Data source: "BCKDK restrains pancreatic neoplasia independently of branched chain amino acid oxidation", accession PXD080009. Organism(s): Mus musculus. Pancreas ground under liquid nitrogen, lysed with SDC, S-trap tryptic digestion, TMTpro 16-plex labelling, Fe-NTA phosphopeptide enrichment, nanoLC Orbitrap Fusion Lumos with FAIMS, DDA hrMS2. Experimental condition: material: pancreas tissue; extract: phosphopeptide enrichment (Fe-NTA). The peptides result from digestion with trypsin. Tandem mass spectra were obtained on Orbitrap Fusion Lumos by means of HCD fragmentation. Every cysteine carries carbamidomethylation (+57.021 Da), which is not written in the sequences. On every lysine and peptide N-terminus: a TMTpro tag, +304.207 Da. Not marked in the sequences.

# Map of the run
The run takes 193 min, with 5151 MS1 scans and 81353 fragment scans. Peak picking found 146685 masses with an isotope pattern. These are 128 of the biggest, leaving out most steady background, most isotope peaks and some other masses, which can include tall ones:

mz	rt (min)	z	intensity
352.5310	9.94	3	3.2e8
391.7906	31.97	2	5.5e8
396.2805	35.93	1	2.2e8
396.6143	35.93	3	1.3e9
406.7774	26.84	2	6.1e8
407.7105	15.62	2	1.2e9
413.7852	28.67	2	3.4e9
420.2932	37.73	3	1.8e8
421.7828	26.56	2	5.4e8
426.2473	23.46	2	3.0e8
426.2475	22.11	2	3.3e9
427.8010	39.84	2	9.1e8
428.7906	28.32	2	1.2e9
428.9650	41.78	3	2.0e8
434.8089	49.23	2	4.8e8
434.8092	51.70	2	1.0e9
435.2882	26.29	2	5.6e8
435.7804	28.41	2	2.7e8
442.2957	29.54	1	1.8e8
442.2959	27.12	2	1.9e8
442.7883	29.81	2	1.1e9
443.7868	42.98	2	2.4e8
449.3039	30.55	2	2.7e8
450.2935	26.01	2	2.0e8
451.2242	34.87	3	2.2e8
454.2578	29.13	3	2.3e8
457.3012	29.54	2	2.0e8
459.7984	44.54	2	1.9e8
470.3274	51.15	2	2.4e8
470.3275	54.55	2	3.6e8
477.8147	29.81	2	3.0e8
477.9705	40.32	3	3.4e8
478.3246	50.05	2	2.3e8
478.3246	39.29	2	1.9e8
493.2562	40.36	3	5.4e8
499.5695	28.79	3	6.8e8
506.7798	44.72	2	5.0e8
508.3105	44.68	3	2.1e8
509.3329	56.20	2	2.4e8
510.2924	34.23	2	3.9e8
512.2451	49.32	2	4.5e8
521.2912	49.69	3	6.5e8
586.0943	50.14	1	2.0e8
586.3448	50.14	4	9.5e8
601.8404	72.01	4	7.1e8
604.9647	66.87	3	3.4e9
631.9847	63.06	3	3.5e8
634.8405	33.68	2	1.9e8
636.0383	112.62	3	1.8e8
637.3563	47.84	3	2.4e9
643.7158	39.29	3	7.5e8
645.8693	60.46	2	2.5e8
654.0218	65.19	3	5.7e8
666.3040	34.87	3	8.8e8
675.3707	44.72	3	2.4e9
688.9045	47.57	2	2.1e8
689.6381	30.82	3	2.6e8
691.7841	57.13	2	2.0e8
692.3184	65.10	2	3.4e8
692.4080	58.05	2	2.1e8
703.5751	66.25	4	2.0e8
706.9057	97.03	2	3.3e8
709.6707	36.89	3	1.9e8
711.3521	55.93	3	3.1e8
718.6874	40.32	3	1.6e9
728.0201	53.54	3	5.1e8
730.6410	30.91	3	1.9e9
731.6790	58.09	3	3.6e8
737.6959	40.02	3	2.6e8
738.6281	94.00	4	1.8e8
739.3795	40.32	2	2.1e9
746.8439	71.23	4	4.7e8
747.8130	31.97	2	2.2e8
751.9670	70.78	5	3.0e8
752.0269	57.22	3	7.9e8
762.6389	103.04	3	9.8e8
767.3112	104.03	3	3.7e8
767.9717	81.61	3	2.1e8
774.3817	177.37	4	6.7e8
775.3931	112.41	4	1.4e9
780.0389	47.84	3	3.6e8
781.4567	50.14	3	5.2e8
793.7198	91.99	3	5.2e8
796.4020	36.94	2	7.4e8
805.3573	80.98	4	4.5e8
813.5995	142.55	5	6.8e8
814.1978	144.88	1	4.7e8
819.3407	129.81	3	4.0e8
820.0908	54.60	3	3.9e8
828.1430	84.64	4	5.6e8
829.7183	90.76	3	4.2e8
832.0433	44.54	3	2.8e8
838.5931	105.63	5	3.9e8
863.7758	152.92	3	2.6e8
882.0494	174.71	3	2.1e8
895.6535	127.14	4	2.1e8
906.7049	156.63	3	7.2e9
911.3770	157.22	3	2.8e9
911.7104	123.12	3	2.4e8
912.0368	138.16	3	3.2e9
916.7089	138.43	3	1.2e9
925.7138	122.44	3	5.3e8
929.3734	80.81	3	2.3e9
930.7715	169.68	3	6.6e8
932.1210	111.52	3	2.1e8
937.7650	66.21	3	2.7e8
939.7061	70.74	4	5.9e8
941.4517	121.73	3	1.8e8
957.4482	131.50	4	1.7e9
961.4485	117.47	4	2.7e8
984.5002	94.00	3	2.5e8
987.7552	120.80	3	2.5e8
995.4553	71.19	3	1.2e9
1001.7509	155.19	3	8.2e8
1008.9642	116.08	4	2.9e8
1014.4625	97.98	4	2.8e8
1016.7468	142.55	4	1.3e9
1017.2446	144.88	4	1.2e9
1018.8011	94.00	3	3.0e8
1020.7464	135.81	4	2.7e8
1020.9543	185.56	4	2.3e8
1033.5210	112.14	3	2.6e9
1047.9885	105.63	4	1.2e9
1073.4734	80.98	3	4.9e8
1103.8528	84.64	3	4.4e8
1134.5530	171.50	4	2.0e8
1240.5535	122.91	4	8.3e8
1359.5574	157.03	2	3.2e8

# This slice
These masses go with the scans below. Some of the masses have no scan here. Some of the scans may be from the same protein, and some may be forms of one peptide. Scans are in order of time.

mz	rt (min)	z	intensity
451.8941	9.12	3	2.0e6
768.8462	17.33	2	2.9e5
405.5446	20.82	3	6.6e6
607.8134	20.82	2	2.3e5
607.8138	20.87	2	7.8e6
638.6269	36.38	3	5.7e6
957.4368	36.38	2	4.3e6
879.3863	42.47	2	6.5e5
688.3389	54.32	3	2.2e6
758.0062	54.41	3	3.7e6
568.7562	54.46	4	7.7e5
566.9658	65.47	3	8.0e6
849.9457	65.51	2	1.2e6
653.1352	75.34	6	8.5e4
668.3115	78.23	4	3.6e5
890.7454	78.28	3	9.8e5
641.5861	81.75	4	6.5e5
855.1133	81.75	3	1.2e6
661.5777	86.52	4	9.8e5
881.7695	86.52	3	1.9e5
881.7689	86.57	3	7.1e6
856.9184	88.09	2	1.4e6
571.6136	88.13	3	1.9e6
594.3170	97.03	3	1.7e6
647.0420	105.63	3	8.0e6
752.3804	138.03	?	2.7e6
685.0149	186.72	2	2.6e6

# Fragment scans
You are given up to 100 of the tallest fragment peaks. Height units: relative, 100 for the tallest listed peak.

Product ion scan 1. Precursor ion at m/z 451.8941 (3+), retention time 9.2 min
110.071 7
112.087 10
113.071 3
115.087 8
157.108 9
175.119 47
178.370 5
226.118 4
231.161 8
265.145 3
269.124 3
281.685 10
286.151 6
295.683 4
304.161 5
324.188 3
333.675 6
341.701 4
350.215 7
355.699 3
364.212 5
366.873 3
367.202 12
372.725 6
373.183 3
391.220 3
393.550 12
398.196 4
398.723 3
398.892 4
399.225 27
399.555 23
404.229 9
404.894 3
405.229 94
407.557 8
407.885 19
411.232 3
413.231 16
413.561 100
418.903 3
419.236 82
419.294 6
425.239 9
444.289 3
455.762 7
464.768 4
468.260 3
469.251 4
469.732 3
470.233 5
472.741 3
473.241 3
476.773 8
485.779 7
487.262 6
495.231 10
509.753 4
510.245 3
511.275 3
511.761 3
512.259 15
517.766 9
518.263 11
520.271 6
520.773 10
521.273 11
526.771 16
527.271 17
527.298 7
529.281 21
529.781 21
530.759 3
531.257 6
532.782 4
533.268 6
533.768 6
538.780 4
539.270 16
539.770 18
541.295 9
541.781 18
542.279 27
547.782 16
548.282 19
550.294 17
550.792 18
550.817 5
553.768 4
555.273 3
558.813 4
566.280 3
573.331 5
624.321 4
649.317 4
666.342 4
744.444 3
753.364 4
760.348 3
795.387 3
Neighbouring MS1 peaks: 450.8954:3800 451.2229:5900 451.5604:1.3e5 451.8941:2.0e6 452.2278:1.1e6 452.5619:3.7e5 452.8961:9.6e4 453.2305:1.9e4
What it could be: {"REHS(+79.97)RER": 0.99}
Protein: Apoptotic chromatin condensation inducer in the nucleus (Acin1, Q9JIX8)
Marked peaks: imm. H 110.071, imm. R-NH3 112.087, y1-H2O 157.108, y1 175.119, b1²⁺ 231.161, y4-H3PO4²⁺ 265.145, y2-H2O 286.151, b2²⁺ 295.683, y2 304.161, y5-H3PO4²⁺ 333.675, b3-NH3²⁺ 355.699, b3²⁺ 364.212, y6-H3PO4²⁺ 398.196, b4-H3PO4²⁺ 398.723, precursor-H3PO4³⁺ 419.236, b5-H3PO4²⁺ 476.773, y4-H3PO4 529.281, b6-H3PO4²⁺ 541.295, b2-NH3 573.331, y5-H3PO4 666.342, y6-H3PO4 795.387

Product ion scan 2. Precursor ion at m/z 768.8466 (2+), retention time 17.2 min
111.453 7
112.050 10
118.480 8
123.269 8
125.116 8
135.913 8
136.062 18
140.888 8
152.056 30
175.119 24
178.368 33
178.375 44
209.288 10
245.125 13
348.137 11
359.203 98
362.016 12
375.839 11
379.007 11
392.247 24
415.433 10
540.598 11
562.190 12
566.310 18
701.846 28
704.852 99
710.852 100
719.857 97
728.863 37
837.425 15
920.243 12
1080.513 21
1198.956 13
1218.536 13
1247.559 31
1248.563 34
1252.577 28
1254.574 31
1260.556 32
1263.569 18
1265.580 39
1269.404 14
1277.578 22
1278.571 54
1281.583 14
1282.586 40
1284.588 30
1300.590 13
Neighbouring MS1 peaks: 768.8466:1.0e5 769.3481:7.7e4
What it could be: {"SSSPSSSSS(+79.97)PSR": 0.70, "SSSPSSSS(+79.97)SPSR": 0.10, "SSSPSSS(+79.97)SSPSR": 0.05, "something unlisted": 0.15}
The fragments leave the site open.
Protein: Apoptotic chromatin condensation inducer in the nucleus (Acin1, Q9JIX8)
Marked peaks for the first candidate: y1 175.119, y2-NH3 245.125, y3 359.203, b1 392.247, b3 566.310, precursor-H3PO4²⁺ 719.857, b6 837.425, b9-H3PO4 1080.513

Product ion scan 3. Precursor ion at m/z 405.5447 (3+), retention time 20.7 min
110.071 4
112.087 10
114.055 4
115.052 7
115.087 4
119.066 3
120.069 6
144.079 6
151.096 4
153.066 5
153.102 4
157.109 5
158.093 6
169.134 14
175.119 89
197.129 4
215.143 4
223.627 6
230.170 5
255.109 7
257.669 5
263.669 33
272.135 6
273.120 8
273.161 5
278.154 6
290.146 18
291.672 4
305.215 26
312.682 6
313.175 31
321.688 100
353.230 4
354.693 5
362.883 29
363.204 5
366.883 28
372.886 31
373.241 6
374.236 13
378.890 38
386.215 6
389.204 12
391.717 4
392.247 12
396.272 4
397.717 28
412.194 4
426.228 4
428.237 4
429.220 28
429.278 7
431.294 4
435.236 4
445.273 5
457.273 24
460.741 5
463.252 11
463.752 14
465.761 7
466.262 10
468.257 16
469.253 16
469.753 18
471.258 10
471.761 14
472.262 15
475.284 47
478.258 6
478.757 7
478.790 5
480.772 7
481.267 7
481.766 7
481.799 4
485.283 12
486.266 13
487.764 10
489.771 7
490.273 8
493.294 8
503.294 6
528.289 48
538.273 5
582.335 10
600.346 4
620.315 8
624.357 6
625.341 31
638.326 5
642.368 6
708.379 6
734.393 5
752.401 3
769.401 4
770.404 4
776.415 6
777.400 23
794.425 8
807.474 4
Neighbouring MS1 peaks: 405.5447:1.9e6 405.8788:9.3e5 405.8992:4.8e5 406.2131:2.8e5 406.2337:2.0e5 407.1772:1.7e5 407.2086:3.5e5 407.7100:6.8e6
What it could be: {"ST(+79.97)PVRDR": 0.99}
Protein: Apoptotic chromatin condensation inducer in the nucleus (Acin1, Q9JIX8)
Marked peaks: imm. R-NH3 112.087, y1-H2O 157.109, y1-NH3 158.093, int. PV-CO 169.134, y1 175.119, int. PV 197.129, y3²⁺ 223.627, y2-H2O 272.135, y2-NH3 273.120, y4²⁺ 273.161, y2 290.146, whole tag 305.215, y5-H2O²⁺ 312.682, y5-NH3²⁺ 313.175, y5²⁺ 321.688, int. PVR 353.230, y6-H3PO4²⁺ 363.204, precursor-H3PO4³⁺ 372.886, b1 392.247, y6²⁺ 412.194, y3-H2O 428.237, y3-NH3 429.220, int. PVRD 468.257, b2-H3PO4 475.284, y4-NH3 528.289, y5-H2O 624.357, y5-NH3 625.341, y5 642.368

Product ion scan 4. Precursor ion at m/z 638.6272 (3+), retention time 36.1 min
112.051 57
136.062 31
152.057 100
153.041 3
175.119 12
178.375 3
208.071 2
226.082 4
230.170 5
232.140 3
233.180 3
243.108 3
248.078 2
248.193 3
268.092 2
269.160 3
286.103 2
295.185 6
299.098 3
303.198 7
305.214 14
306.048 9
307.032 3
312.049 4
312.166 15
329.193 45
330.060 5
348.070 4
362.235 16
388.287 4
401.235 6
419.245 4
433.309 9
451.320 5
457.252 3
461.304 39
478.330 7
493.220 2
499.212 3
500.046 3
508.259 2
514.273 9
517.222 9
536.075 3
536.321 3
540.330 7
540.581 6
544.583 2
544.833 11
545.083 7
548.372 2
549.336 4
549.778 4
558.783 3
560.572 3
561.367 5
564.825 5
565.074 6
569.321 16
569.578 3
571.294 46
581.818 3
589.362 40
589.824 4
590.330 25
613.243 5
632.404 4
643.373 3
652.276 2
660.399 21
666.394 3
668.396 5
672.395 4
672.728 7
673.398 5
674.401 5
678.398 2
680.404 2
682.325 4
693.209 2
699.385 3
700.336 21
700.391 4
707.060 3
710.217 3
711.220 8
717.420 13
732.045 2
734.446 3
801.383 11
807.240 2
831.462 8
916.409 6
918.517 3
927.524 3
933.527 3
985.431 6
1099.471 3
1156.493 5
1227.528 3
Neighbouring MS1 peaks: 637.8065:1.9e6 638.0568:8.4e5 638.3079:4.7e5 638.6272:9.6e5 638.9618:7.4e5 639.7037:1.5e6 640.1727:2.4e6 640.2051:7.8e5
What it could be: {"GVQAGNS(+79.97)DTEGGQPGR": 0.99}
Protein: Apoptotic chromatin condensation inducer in the nucleus (Acin1, Q9JIX8)
Marked peaks: y1 175.119, y2 232.140, int. AGN 243.108, whole tag 305.214, y3-NH3 312.166, y3 329.193, b1 362.235, a2 433.309, y4 457.252, b2 461.304, y10-H3PO4²⁺ 493.220, y5 514.273, a3 561.367, y6 571.294, b3 589.362, a4 632.404, b4-NH3 643.373, b4 660.399, y7-H2O 682.325, y7 700.336, b5-NH3 700.391, b5 717.420, y8 801.383, b6 831.462, y9 916.409, y10-H3PO4 985.431, y11-H3PO4 1099.471, y12-H3PO4 1156.493, y13-H3PO4 1227.528

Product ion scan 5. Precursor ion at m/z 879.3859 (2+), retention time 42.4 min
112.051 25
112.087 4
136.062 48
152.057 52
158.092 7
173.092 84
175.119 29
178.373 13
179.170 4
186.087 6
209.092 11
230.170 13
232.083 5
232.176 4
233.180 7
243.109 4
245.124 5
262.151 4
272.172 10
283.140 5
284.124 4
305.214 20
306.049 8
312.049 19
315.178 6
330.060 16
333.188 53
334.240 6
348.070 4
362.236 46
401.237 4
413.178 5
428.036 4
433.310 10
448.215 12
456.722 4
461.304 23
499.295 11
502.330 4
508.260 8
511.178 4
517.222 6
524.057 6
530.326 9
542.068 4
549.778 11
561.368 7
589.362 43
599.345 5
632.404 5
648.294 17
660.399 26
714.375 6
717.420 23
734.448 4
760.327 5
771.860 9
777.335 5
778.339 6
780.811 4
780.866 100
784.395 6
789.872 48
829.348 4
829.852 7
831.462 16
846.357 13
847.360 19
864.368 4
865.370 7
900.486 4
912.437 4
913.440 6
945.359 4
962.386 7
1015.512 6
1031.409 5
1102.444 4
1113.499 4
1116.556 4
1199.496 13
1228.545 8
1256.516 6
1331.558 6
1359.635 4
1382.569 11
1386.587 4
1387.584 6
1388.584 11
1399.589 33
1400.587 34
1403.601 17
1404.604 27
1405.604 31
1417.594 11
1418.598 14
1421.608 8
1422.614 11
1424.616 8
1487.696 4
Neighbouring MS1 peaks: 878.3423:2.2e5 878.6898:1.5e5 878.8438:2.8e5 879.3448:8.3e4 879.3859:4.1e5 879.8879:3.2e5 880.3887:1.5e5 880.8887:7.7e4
Against scan 4, this peptide measures about 156.10 Da lighter. Recurring here: that scan's b1, b2, b3, b4, b5 and b6. Moved by the same mass: scan 4's y3 to 173.092 (y2 here).
What it could be: {"GVQAGNS(+79.97)DTEGGQPG": 0.90, "GVQAGNSDT(+79.97)EGGQPG": 0.05}
The fragments leave the site open.
Protein: Apoptotic chromatin condensation inducer in the nucleus (Acin1, Q9JIX8)
Marked peaks for the first candidate: y2 173.092, int. AGN 243.109, y3-H2O 283.140, y3-NH3 284.124, whole tag 305.214, a1 334.240, b1 362.236, a2 433.310, b2 461.304, a3 561.368, b3 589.362, a4 632.404, b4 660.399, b5 717.420, b6 831.462, b7-H3PO4 900.486, b8-H3PO4 1015.512, b9-H3PO4 1116.556, y13-H3PO4 1199.496, b12-H3PO4 1359.635, b13-H3PO4 1487.696

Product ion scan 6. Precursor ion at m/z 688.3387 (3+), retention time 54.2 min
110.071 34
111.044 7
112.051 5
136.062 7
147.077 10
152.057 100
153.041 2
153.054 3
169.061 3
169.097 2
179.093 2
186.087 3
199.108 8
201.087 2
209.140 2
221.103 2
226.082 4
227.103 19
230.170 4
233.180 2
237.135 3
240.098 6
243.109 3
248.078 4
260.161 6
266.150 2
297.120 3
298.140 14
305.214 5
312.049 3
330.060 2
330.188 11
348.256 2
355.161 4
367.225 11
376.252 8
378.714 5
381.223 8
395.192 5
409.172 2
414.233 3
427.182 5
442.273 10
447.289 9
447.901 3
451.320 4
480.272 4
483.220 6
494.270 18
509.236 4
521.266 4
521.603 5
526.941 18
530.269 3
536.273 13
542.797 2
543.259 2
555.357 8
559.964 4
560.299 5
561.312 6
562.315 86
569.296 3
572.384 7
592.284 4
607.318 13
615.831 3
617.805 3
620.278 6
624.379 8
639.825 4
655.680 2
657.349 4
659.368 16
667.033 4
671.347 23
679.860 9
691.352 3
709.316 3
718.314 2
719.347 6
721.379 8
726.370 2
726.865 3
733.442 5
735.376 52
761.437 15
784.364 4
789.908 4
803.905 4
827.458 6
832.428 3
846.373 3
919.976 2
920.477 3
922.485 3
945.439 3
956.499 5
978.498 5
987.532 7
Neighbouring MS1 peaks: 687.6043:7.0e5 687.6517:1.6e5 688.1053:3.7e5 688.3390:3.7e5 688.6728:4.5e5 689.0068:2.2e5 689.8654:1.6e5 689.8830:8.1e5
What it could be: {"HLS(+79.97)HPEPEQQHVIQ": 0.99}
Protein: Apoptotic chromatin condensation inducer in the nucleus (Acin1, Q9JIX8)
Marked peaks: imm. H 110.071, y1 147.077, y2 260.161, whole tag 305.214, int. PEQ 355.161, b4-H3PO4²⁺ 381.223, b1 442.273, int. PEQQ 483.220, b6-H3PO4²⁺ 494.270, b7-H3PO4²⁺ 542.797, b6²⁺ 543.259, b2 555.357, y5-NH3 607.318, int. PEQQH 620.278, b3-H3PO4 624.379, precursor-H3PO4³⁺ 655.680, b9-H3PO4²⁺ 671.347, int. PEPEQQ 709.316, int. PEQQHV 719.347, y6-NH3 735.376, b4-H3PO4 761.437, b10²⁺ 784.364, b11-H3PO4²⁺ 803.905, y8 978.498, b6-H3PO4 987.532

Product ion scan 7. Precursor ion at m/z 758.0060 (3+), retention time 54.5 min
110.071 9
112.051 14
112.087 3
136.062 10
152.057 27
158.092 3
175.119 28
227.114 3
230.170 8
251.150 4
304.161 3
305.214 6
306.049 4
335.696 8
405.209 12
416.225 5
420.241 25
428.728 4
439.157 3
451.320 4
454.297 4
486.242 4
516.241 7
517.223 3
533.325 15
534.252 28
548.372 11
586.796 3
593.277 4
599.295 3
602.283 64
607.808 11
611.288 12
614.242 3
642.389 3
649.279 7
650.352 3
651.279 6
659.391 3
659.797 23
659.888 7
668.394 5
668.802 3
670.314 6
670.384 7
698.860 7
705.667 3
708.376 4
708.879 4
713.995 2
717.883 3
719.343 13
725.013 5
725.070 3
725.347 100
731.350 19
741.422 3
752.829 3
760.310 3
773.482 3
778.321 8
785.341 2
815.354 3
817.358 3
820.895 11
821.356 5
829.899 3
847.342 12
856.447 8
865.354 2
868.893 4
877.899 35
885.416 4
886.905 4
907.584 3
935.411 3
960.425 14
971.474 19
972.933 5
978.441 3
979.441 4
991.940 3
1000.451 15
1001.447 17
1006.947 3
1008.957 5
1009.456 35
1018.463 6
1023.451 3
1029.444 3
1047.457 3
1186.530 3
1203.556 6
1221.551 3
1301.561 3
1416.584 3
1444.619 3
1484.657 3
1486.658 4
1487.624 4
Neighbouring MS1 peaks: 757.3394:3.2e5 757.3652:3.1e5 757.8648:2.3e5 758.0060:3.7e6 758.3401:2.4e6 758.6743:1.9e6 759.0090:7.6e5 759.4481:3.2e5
What it could be: {"DLHADDSRIS(+79.97)EDETER": 0.90, "DLHADDS(+79.97)RISEDETER": 0.05}
The fragments leave the site open.
Protein: Apoptotic chromatin condensation inducer in the nucleus (Acin1, Q9JIX8)
Marked peaks for the first candidate: imm. H 110.071, imm. R-NH3 112.087, y1-NH3 158.092, y1 175.119, int. LH 251.150, y2 304.161, whole tag 305.214, b3²⁺ 335.696, y3 405.209, b1 420.241, b5²⁺ 428.728, int. HADD 439.157, b6²⁺ 486.242, y4-H2O 516.241, y4-NH3 517.223, b2 533.325, y4 534.252, b8-NH3²⁺ 599.295, y10-H3PO4²⁺ 602.283, b8²⁺ 607.808, a3 642.389, y5 649.279, y10²⁺ 651.279, y11-H3PO4²⁺ 659.797, b3 670.384, b10-H3PO4²⁺ 698.860, precursor-H3PO4³⁺ 725.347, b4 741.422, y13-H3PO4²⁺ 752.829, y6-H2O 760.310, y6 778.321, b12-H3PO4²⁺ 820.895, y14-H3PO4²⁺ 821.356, y7-H3PO4 847.342, b5 856.447, y15-H3PO4²⁺ 877.899, b13-H3PO4²⁺ 885.416, y8-H3PO4 960.425, b6 971.474, y10-H3PO4 1203.556

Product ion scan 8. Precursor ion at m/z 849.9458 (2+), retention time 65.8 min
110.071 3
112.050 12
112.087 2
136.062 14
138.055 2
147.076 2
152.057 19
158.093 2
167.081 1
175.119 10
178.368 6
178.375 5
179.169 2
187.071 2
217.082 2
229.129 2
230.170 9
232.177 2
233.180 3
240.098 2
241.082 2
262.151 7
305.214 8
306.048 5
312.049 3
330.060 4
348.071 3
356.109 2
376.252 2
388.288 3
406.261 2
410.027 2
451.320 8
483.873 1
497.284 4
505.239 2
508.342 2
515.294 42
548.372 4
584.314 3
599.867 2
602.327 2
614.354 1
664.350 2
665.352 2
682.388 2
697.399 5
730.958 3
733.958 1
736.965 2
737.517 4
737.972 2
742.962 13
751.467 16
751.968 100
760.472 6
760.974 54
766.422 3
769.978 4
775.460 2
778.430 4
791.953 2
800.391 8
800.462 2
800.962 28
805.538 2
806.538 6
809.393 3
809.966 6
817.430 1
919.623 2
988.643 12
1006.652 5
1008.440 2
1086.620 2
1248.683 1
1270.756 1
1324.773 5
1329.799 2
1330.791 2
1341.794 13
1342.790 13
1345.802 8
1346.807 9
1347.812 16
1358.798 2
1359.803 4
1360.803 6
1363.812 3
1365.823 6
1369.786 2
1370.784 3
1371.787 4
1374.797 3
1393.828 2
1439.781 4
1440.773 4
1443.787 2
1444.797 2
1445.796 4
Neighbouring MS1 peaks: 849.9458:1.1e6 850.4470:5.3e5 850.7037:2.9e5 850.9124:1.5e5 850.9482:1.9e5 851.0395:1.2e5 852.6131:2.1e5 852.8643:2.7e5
What it could be: {"KS(+79.97)LS(+79.97)PGVSR": 0.99}
Protein: Apoptotic chromatin condensation inducer in the nucleus (Acin1, Q9JIX8)
Marked peaks: imm. R-NH3 112.087, y1-NH3 158.093, y1 175.119, y2 262.151, whole tag 305.214, y5-H2O 497.284, y5 515.294, y6-H3PO4 584.314, y7-H3PO4 697.399, b1 737.517, precursor-H3PO4²⁺ 800.962, b2-H3PO4 806.538, b3-H3PO4 919.623, b4-H3PO4 1086.620

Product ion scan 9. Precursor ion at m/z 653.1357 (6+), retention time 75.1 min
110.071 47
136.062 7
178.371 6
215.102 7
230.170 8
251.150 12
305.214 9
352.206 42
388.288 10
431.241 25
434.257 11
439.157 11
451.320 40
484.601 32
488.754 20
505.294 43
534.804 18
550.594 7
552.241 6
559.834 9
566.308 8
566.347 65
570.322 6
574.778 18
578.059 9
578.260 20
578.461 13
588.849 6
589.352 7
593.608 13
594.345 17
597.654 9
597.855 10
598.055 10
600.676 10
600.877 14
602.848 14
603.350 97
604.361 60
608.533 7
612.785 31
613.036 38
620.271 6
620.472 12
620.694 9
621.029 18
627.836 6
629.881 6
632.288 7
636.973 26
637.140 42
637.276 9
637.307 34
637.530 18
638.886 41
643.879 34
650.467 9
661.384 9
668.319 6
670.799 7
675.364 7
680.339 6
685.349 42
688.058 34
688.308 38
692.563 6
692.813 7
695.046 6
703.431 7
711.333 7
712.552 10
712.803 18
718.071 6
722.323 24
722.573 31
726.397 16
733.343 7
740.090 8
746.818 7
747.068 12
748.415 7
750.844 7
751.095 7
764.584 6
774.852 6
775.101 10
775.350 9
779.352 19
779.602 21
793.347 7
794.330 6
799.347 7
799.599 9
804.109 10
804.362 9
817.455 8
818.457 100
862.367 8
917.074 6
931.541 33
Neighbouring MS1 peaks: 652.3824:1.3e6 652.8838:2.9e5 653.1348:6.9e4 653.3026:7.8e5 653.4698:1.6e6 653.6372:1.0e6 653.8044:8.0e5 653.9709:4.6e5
What it could be: {"EAVVDLHADDSRIS(+79.97)EDETERNGDDGTHDK": 0.45, "EAVVDLHADDS(+79.97)RISEDETERNGDDGTHDK": 0.40, "EAVVDLHADDSRISEDET(+79.97)ERNGDDGTHDK": 0.15}
The fragments leave the site open.
Protein: Apoptotic chromatin condensation inducer in the nucleus (Acin1, Q9JIX8)
Marked peaks for the first candidate: imm. H 110.071, whole tag 305.214, y3²⁺ 352.206, y5²⁺ 431.241, b1 434.257, int. HADD 439.157, y1 451.320, y6²⁺ 488.754, b2 505.294, b7²⁺ 534.804, y2 566.347, b8²⁺ 570.322, y8²⁺ 574.778, b3 604.361, b9²⁺ 627.836, b10²⁺ 685.349, b4 703.431, b5 818.457, b6 931.541

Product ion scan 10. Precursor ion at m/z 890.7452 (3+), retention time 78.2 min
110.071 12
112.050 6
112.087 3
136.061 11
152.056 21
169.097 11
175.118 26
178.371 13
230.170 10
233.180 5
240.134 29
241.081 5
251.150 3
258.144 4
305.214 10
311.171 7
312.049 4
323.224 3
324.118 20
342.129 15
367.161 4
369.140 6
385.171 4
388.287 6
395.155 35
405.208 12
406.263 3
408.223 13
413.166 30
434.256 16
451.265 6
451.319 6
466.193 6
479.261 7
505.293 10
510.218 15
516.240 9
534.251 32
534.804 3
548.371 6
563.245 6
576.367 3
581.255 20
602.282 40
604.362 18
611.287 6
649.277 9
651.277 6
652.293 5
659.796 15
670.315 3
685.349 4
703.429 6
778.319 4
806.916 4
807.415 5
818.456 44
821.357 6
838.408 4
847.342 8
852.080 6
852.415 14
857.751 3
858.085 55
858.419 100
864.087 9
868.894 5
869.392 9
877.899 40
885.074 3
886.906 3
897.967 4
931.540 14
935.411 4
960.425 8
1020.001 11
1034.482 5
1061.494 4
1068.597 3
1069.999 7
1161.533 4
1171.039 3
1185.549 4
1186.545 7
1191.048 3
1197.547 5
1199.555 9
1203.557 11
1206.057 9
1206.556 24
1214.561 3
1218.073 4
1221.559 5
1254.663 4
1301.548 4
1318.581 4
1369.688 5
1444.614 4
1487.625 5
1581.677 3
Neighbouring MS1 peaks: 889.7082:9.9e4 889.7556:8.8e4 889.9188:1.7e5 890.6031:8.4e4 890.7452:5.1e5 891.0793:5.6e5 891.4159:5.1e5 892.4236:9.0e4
Against scan 7, this peptide measures about 398.22 Da heavier. Shared peaks include that scan's y1, y3, y4, y5, y6 and y10²⁺. Shifted by that mass, divided by the ion's charge: that scan's b1 to 818.456 (b5 here), b2 to 931.540 (b6 here), b3 to 1068.597 (b7 here), b3²⁺ to 534.804 (b7²⁺ here), b5 to 1254.663 (b9 here).
What it could be: {"EAVVDLHADDSRIS(+79.97)EDETER": 0.98}
Protein: Apoptotic chromatin condensation inducer in the nucleus (Acin1, Q9JIX8)
Marked peaks: imm. H 110.071, imm. R-NH3 112.087, y1 175.118, int. LH 251.150, whole tag 305.214, y3 405.208, a1 406.263, b1 434.256, b2 505.293, y4-H2O 516.240, y4 534.251, b7²⁺ 534.804, a3 576.367, y10-H3PO4²⁺ 602.282, b3 604.362, y5 649.277, y10²⁺ 651.277, y11-H3PO4²⁺ 659.796, b10²⁺ 685.349, b4 703.429, y6 778.319, b12²⁺ 806.916, b12²⁺+i 807.415, b5 818.456, y14-H3PO4²⁺ 821.357, y7-H3PO4 847.342, precursor-H3PO4³⁺ 858.085, precursor-H3PO4³⁺+i 858.419, y15-H3PO4²⁺ 877.899, precursor-NH3³⁺ 885.074, b14-H3PO4²⁺ 897.967, b6 931.540, y16-H3PO4²⁺ 935.411, y8-H3PO4 960.425, b16-H3PO4²⁺ 1020.001, y18-H3PO4²⁺ 1034.482, b7 1068.597, y19-H3PO4²⁺ 1069.999, y10-H3PO4 1203.557, b9 1254.663, y11-H3PO4 1318.581, b10 1369.688

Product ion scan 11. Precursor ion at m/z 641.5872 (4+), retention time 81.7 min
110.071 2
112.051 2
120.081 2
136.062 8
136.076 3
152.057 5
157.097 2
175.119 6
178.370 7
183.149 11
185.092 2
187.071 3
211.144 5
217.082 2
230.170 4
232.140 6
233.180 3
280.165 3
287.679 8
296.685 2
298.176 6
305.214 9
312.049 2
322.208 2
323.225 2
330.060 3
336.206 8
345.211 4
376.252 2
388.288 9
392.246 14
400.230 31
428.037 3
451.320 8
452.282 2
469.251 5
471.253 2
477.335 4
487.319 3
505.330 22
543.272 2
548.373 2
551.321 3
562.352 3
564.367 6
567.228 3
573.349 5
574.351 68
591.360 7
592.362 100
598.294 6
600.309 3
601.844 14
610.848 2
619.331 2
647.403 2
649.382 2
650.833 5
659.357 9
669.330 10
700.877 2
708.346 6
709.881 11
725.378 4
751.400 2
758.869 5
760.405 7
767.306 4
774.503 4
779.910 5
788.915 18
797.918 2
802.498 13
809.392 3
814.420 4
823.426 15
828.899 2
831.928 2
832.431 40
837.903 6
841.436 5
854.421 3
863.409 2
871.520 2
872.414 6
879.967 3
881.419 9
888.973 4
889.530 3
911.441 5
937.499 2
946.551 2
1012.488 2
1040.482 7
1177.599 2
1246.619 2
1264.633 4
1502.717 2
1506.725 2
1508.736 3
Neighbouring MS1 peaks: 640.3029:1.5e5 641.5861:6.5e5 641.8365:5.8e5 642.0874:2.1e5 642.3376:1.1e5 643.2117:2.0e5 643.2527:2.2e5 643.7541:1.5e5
What it could be: {"SLSPLSGTTDTKAES(+79.97)PAGR": 0.99}
Protein: Apoptotic chromatin condensation inducer in the nucleus (Acin1, Q9JIX8)
Marked peaks: int. SP-CO 157.097, y1 175.119, int. PL-CO 183.149, int. SP 185.092, int. PL 211.144, int. TD 217.082, y2 232.140, int. LSP-H2O 280.165, int. LSP 298.176, whole tag 305.214, b1 392.246, y4 400.230, y5-H3PO4 469.251, a2 477.335, b2-H2O 487.319, b2 505.330, y8-H3PO4²⁺ 551.321, a3 564.367, y5 567.228, b3-H2O 574.351, b3 592.362, y6-H3PO4 598.294, y8²⁺ 600.309, y9-H3PO4²⁺ 601.844, int. DTK 649.382, y9²⁺ 650.833, y10-H3PO4²⁺ 659.357, y7-H3PO4 669.330, y10²⁺ 708.346, y11-H3PO4²⁺ 709.881, y11²⁺ 758.869, y12-H3PO4²⁺ 760.405, y7 767.306, a5 774.503, y13-H3PO4²⁺ 788.915, b5 802.498, y12²⁺ 809.392, y13-H2O²⁺ 828.899, y14-H3PO4²⁺ 832.431, y13²⁺ 837.903, b6-H2O 871.520, y14-H2O²⁺ 872.414, y14²⁺ 881.419, y15-H3PO4²⁺ 888.973, b6 889.530, y16-H3PO4²⁺ 937.499, b7 946.551

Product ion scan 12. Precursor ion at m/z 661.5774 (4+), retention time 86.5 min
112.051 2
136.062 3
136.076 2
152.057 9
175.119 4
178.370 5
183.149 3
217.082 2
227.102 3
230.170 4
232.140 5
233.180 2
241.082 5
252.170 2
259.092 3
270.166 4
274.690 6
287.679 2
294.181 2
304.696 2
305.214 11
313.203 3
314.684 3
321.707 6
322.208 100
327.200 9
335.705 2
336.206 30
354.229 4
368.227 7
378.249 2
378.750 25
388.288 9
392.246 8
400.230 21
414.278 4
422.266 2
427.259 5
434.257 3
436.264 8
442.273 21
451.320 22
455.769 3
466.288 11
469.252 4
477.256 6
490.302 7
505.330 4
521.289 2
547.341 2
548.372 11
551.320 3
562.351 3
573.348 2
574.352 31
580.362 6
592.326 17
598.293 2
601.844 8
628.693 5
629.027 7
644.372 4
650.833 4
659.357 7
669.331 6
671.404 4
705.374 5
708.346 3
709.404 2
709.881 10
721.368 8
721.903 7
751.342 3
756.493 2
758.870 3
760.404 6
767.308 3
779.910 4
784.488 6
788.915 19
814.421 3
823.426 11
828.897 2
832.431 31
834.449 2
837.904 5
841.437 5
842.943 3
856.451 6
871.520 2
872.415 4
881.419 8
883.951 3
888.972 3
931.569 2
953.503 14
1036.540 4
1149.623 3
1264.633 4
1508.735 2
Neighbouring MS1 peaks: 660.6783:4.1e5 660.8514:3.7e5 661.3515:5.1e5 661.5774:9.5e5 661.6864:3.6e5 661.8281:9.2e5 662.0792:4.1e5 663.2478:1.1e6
Relative to scan 11, the neutral mass is about 79.96 Da heavier. Shared peaks include scan 11's y2, y4, y7, y9²⁺, y10²⁺, y11²⁺, y13²⁺ and y14²⁺.
What it could be: {"SLS(+79.97)PLSGTTDTKAES(+79.97)PAGR": 0.99}
Protein: Apoptotic chromatin condensation inducer in the nucleus (Acin1, Q9JIX8)
Marked peaks: y1 175.119, y2 232.140, whole tag 305.214, b1 392.246, y4 400.230, y5-H3PO4 469.252, b2 505.330, y8-H3PO4²⁺ 551.320, b3-H3PO4 574.352, y6-H3PO4 598.293, y9-H3PO4²⁺ 601.844, y9²⁺ 650.833, y10-H3PO4²⁺ 659.357, y7-H3PO4 669.331, b4-H3PO4 671.404, y10²⁺ 708.346, y11-H3PO4²⁺ 709.881, y11²⁺ 758.870, y12-H3PO4²⁺ 760.404, y7 767.308, b5-H3PO4 784.488, y13-H3PO4²⁺ 788.915, y13-H2O²⁺ 828.897, y14-H3PO4²⁺ 832.431, y13²⁺ 837.904, b6-H3PO4 871.520, y14-H2O²⁺ 872.415, y14²⁺ 881.419, y15-H3PO4²⁺ 888.972

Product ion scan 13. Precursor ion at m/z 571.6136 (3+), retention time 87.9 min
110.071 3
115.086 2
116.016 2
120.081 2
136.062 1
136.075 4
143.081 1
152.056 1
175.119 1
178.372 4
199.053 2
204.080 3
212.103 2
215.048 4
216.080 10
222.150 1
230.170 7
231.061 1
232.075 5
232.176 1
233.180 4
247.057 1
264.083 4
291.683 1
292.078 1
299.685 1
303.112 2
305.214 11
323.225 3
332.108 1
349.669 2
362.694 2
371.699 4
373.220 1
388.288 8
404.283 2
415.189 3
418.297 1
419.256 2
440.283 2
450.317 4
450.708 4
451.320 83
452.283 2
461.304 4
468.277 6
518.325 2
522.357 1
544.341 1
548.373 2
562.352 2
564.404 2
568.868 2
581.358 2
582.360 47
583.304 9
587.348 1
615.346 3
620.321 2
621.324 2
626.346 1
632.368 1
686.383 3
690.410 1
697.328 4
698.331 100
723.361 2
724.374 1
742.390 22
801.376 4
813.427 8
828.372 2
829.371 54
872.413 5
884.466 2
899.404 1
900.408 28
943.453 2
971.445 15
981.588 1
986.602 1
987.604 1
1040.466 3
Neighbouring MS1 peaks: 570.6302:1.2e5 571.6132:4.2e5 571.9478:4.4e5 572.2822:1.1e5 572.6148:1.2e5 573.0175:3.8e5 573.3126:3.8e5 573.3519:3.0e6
What it could be: {"YDDMAACMK": 0.99}
Protein: 14-3-3 protein zeta/delta (Ywhaz, P63101)
Marked peaks: int. AA-CO 115.086, imm. Y 136.075, int. AA 143.081, int. AC-CO 204.080, int. DD 231.061, int. AC 232.075, int. CM-CO 264.083, y2²⁺ 291.683, int. CM 292.078, int. AAC 303.112, whole tag 305.214, y3²⁺ 371.699, a1 440.283, y1 451.320, b1 468.277, y2 582.360, b2 583.304, b3 698.331, y3 742.390, a4 801.376, y4 813.427, b4 829.371, a5 872.413, y5 884.466, b5 900.408, a6 943.453, b6 971.445

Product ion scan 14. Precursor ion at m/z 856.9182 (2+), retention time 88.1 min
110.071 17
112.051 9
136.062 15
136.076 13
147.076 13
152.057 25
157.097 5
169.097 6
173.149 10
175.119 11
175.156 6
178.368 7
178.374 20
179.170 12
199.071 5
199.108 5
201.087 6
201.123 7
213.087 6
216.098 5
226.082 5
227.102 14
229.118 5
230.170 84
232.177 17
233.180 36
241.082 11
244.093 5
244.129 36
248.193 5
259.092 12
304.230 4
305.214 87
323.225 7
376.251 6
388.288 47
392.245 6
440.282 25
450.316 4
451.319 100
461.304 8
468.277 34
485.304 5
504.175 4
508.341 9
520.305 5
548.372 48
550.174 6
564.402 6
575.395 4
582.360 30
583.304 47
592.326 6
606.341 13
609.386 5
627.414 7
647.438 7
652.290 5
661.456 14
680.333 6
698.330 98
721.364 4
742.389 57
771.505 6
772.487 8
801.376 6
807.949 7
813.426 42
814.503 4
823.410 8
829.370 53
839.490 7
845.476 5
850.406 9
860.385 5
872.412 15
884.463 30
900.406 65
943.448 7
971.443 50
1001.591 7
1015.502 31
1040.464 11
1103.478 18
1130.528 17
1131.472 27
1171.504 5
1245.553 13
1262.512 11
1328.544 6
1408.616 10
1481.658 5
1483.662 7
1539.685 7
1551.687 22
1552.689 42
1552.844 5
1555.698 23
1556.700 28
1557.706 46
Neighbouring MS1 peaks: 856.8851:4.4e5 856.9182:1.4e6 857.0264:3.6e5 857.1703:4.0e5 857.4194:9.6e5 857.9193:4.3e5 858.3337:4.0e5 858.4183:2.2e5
The same neutral mass as scan 13, in a different charge state and at about the same time. The peaks in common include that scan's b4, b5, b6, y1, y2, y3, y4 and y5.
What it could be: {"YDDMAACMK": 0.99}
Protein: 14-3-3 protein zeta/delta (Ywhaz, P63101)
Marked peaks: imm. Y 136.076, whole tag 305.214, a1 440.282, y1 451.319, b1 468.277, y2 582.360, b2 583.304, b3 698.330, y3 742.389, a4 801.376, y4 813.426, b4 829.370, a5 872.412, y5 884.463, b5 900.406, a6 943.448, b6 971.443, y6 1015.502, a7 1103.478, y7 1130.528, b7 1131.472, y8 1245.553, b8 1262.512

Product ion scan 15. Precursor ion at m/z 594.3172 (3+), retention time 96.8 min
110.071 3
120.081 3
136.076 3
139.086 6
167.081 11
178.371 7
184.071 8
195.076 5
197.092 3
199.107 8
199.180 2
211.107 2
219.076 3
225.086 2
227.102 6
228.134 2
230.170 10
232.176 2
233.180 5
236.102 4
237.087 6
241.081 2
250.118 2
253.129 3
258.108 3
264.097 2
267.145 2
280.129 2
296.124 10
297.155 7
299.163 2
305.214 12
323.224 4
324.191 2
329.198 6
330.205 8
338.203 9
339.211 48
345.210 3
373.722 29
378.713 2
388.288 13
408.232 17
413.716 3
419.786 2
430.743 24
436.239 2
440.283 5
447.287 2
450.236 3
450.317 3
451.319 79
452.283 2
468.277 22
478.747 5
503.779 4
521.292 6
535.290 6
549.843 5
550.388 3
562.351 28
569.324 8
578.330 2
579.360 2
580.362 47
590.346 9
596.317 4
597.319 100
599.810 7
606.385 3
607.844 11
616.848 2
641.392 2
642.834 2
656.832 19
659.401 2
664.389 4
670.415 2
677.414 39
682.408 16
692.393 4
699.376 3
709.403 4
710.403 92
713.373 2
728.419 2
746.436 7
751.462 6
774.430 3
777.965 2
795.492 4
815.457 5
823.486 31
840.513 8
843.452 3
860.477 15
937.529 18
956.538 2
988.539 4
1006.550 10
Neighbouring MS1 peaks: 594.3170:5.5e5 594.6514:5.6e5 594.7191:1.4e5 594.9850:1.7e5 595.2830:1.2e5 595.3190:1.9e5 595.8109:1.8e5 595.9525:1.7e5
What it could be: {"YEILNS(+79.97)PEK": 0.99}
Protein: 14-3-3 protein zeta/delta (Ywhaz, P63101) (or a close relative)
Marked peaks: imm. Y 136.076, int. PE-CO 199.107, int. PE 227.102, int. LN 228.134, whole tag 305.214, y3-H2O²⁺ 330.205, y3²⁺ 339.211, y4-H3PO4²⁺ 373.722, y5-H3PO4²⁺ 430.743, a1 440.283, y1 451.319, b1 468.277, y2-H2O 562.351, a2 569.324, y2 580.362, b2 597.319, y3-H2O 659.401, y3 677.414, a3 682.408, b3-H2O 692.393, b3 710.403, y4-H3PO4 746.436, a4 795.492, b4 823.486, y5-H3PO4 860.477, b5 937.529, b6-H3PO4 1006.550

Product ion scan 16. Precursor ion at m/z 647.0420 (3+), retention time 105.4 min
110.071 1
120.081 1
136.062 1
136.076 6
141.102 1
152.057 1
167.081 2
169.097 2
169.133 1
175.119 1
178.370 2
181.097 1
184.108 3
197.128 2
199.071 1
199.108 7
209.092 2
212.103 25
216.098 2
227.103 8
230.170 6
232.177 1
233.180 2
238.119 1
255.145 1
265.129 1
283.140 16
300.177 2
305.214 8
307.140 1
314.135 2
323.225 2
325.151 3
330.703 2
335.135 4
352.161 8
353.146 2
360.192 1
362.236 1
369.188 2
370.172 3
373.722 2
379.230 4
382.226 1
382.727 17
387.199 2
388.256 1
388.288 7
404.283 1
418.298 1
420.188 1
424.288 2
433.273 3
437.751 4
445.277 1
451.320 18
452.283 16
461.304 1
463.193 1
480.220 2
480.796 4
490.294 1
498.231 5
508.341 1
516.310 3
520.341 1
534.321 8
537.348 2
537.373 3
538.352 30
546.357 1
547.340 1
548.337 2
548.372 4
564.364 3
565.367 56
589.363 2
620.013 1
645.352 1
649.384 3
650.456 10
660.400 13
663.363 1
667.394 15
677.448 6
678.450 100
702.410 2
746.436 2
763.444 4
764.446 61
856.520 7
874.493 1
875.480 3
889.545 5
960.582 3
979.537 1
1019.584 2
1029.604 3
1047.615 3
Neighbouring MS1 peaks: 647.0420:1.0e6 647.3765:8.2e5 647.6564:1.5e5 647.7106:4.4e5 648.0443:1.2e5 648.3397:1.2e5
What it could be: {"FLIPNASQPESK": 0.99}
Protein: 14-3-3 protein zeta/delta (Ywhaz, P63101)
Marked peaks: imm. F 120.081, int. PN-CO 184.108, int. PE-CO 199.108, int. PE-H2O 209.092, int. PN 212.103, int. SQ 216.098, int. PE 227.103, int. PNA 283.140, whole tag 305.214, int. PES 314.135, int. PNAS 370.172, y4-H2O²⁺ 373.722, y4²⁺ 382.727, a1 424.288, y5-H2O²⁺ 437.751, y1 451.320, b1 452.283, int. PNASQ 498.231, y2-H2O 520.341, a2 537.373, y2 538.352, b2 565.367, y3-H2O 649.384, a3 650.456, y3 667.394, b3 678.450, y4-H2O 746.436, y4 764.446, y5-H2O 874.493, y5-NH3 875.480, b5 889.545, b6 960.582, y6 979.537, b7-H2O 1029.604, b7 1047.615

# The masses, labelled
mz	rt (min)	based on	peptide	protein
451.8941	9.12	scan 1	REHS(+79.97)RER	Acin1
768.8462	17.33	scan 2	SSSPSSSSS(+79.97)PSR (site uncertain)	Acin1
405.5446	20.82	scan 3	ST(+79.97)PVRDR	Acin1
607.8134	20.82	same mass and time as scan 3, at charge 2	ST(+79.97)PVRDR	Acin1
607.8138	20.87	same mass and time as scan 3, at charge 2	ST(+79.97)PVRDR	Acin1
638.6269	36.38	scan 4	GVQAGNS(+79.97)DTEGGQPGR	Acin1
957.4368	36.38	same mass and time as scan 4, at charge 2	GVQAGNS(+79.97)DTEGGQPGR	Acin1
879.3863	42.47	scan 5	GVQAGNS(+79.97)DTEGGQPG (site uncertain)	Acin1
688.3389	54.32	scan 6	HLS(+79.97)HPEPEQQHVIQ	Acin1
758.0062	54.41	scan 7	DLHADDSRIS(+79.97)EDETER (site uncertain)	Acin1
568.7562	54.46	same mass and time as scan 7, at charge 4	DLHADDSRIS(+79.97)EDETER (site uncertain)	Acin1
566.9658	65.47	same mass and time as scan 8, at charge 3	KS(+79.97)LS(+79.97)PGVSR	Acin1
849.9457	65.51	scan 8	KS(+79.97)LS(+79.97)PGVSR	Acin1
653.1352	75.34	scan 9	EAVVDLHADDSRIS(+79.97)EDETERNGDDGTHDK (site uncertain)	Acin1
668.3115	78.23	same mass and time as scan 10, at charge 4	EAVVDLHADDSRIS(+79.97)EDETER	Acin1
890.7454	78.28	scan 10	EAVVDLHADDSRIS(+79.97)EDETER	Acin1
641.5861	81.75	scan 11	SLSPLSGTTDTKAES(+79.97)PAGR	Acin1
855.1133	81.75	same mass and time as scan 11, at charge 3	SLSPLSGTTDTKAES(+79.97)PAGR	Acin1
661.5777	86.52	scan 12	SLS(+79.97)PLSGTTDTKAES(+79.97)PAGR	Acin1
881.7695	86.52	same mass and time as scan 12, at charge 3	SLS(+79.97)PLSGTTDTKAES(+79.97)PAGR	Acin1
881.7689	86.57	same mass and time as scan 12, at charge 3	SLS(+79.97)PLSGTTDTKAES(+79.97)PAGR	Acin1
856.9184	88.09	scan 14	YDDMAACMK	Ywhaz
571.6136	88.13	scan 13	YDDMAACMK	Ywhaz
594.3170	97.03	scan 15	YEILNS(+79.97)PEK	Ywhaz (or a close relative)
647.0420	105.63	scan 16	FLIPNASQPESK	Ywhaz
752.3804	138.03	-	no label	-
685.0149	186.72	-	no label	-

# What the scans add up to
- Scans 1, 2, 3, 4, 5, 6, 7, 8, 9, 10, 11 and 12: 11 peptides of Apoptotic chromatin condensation inducer in the nucleus (Acin1, Q9JIX8). These scans cover residues 477-495, 581-592, 654-662, 708-721, 832-847, 885-913, 1280-1286 and 1328-1334 of its 1338 residues.
- Scans 13, 14, 15 and 16: 3 peptides of 14-3-3 protein zeta/delta (Ywhaz, P63101). These scans cover residues 19-27, 104-115 and 179-187 of its 245 residues. 1 of the peptides could also come from a close relative.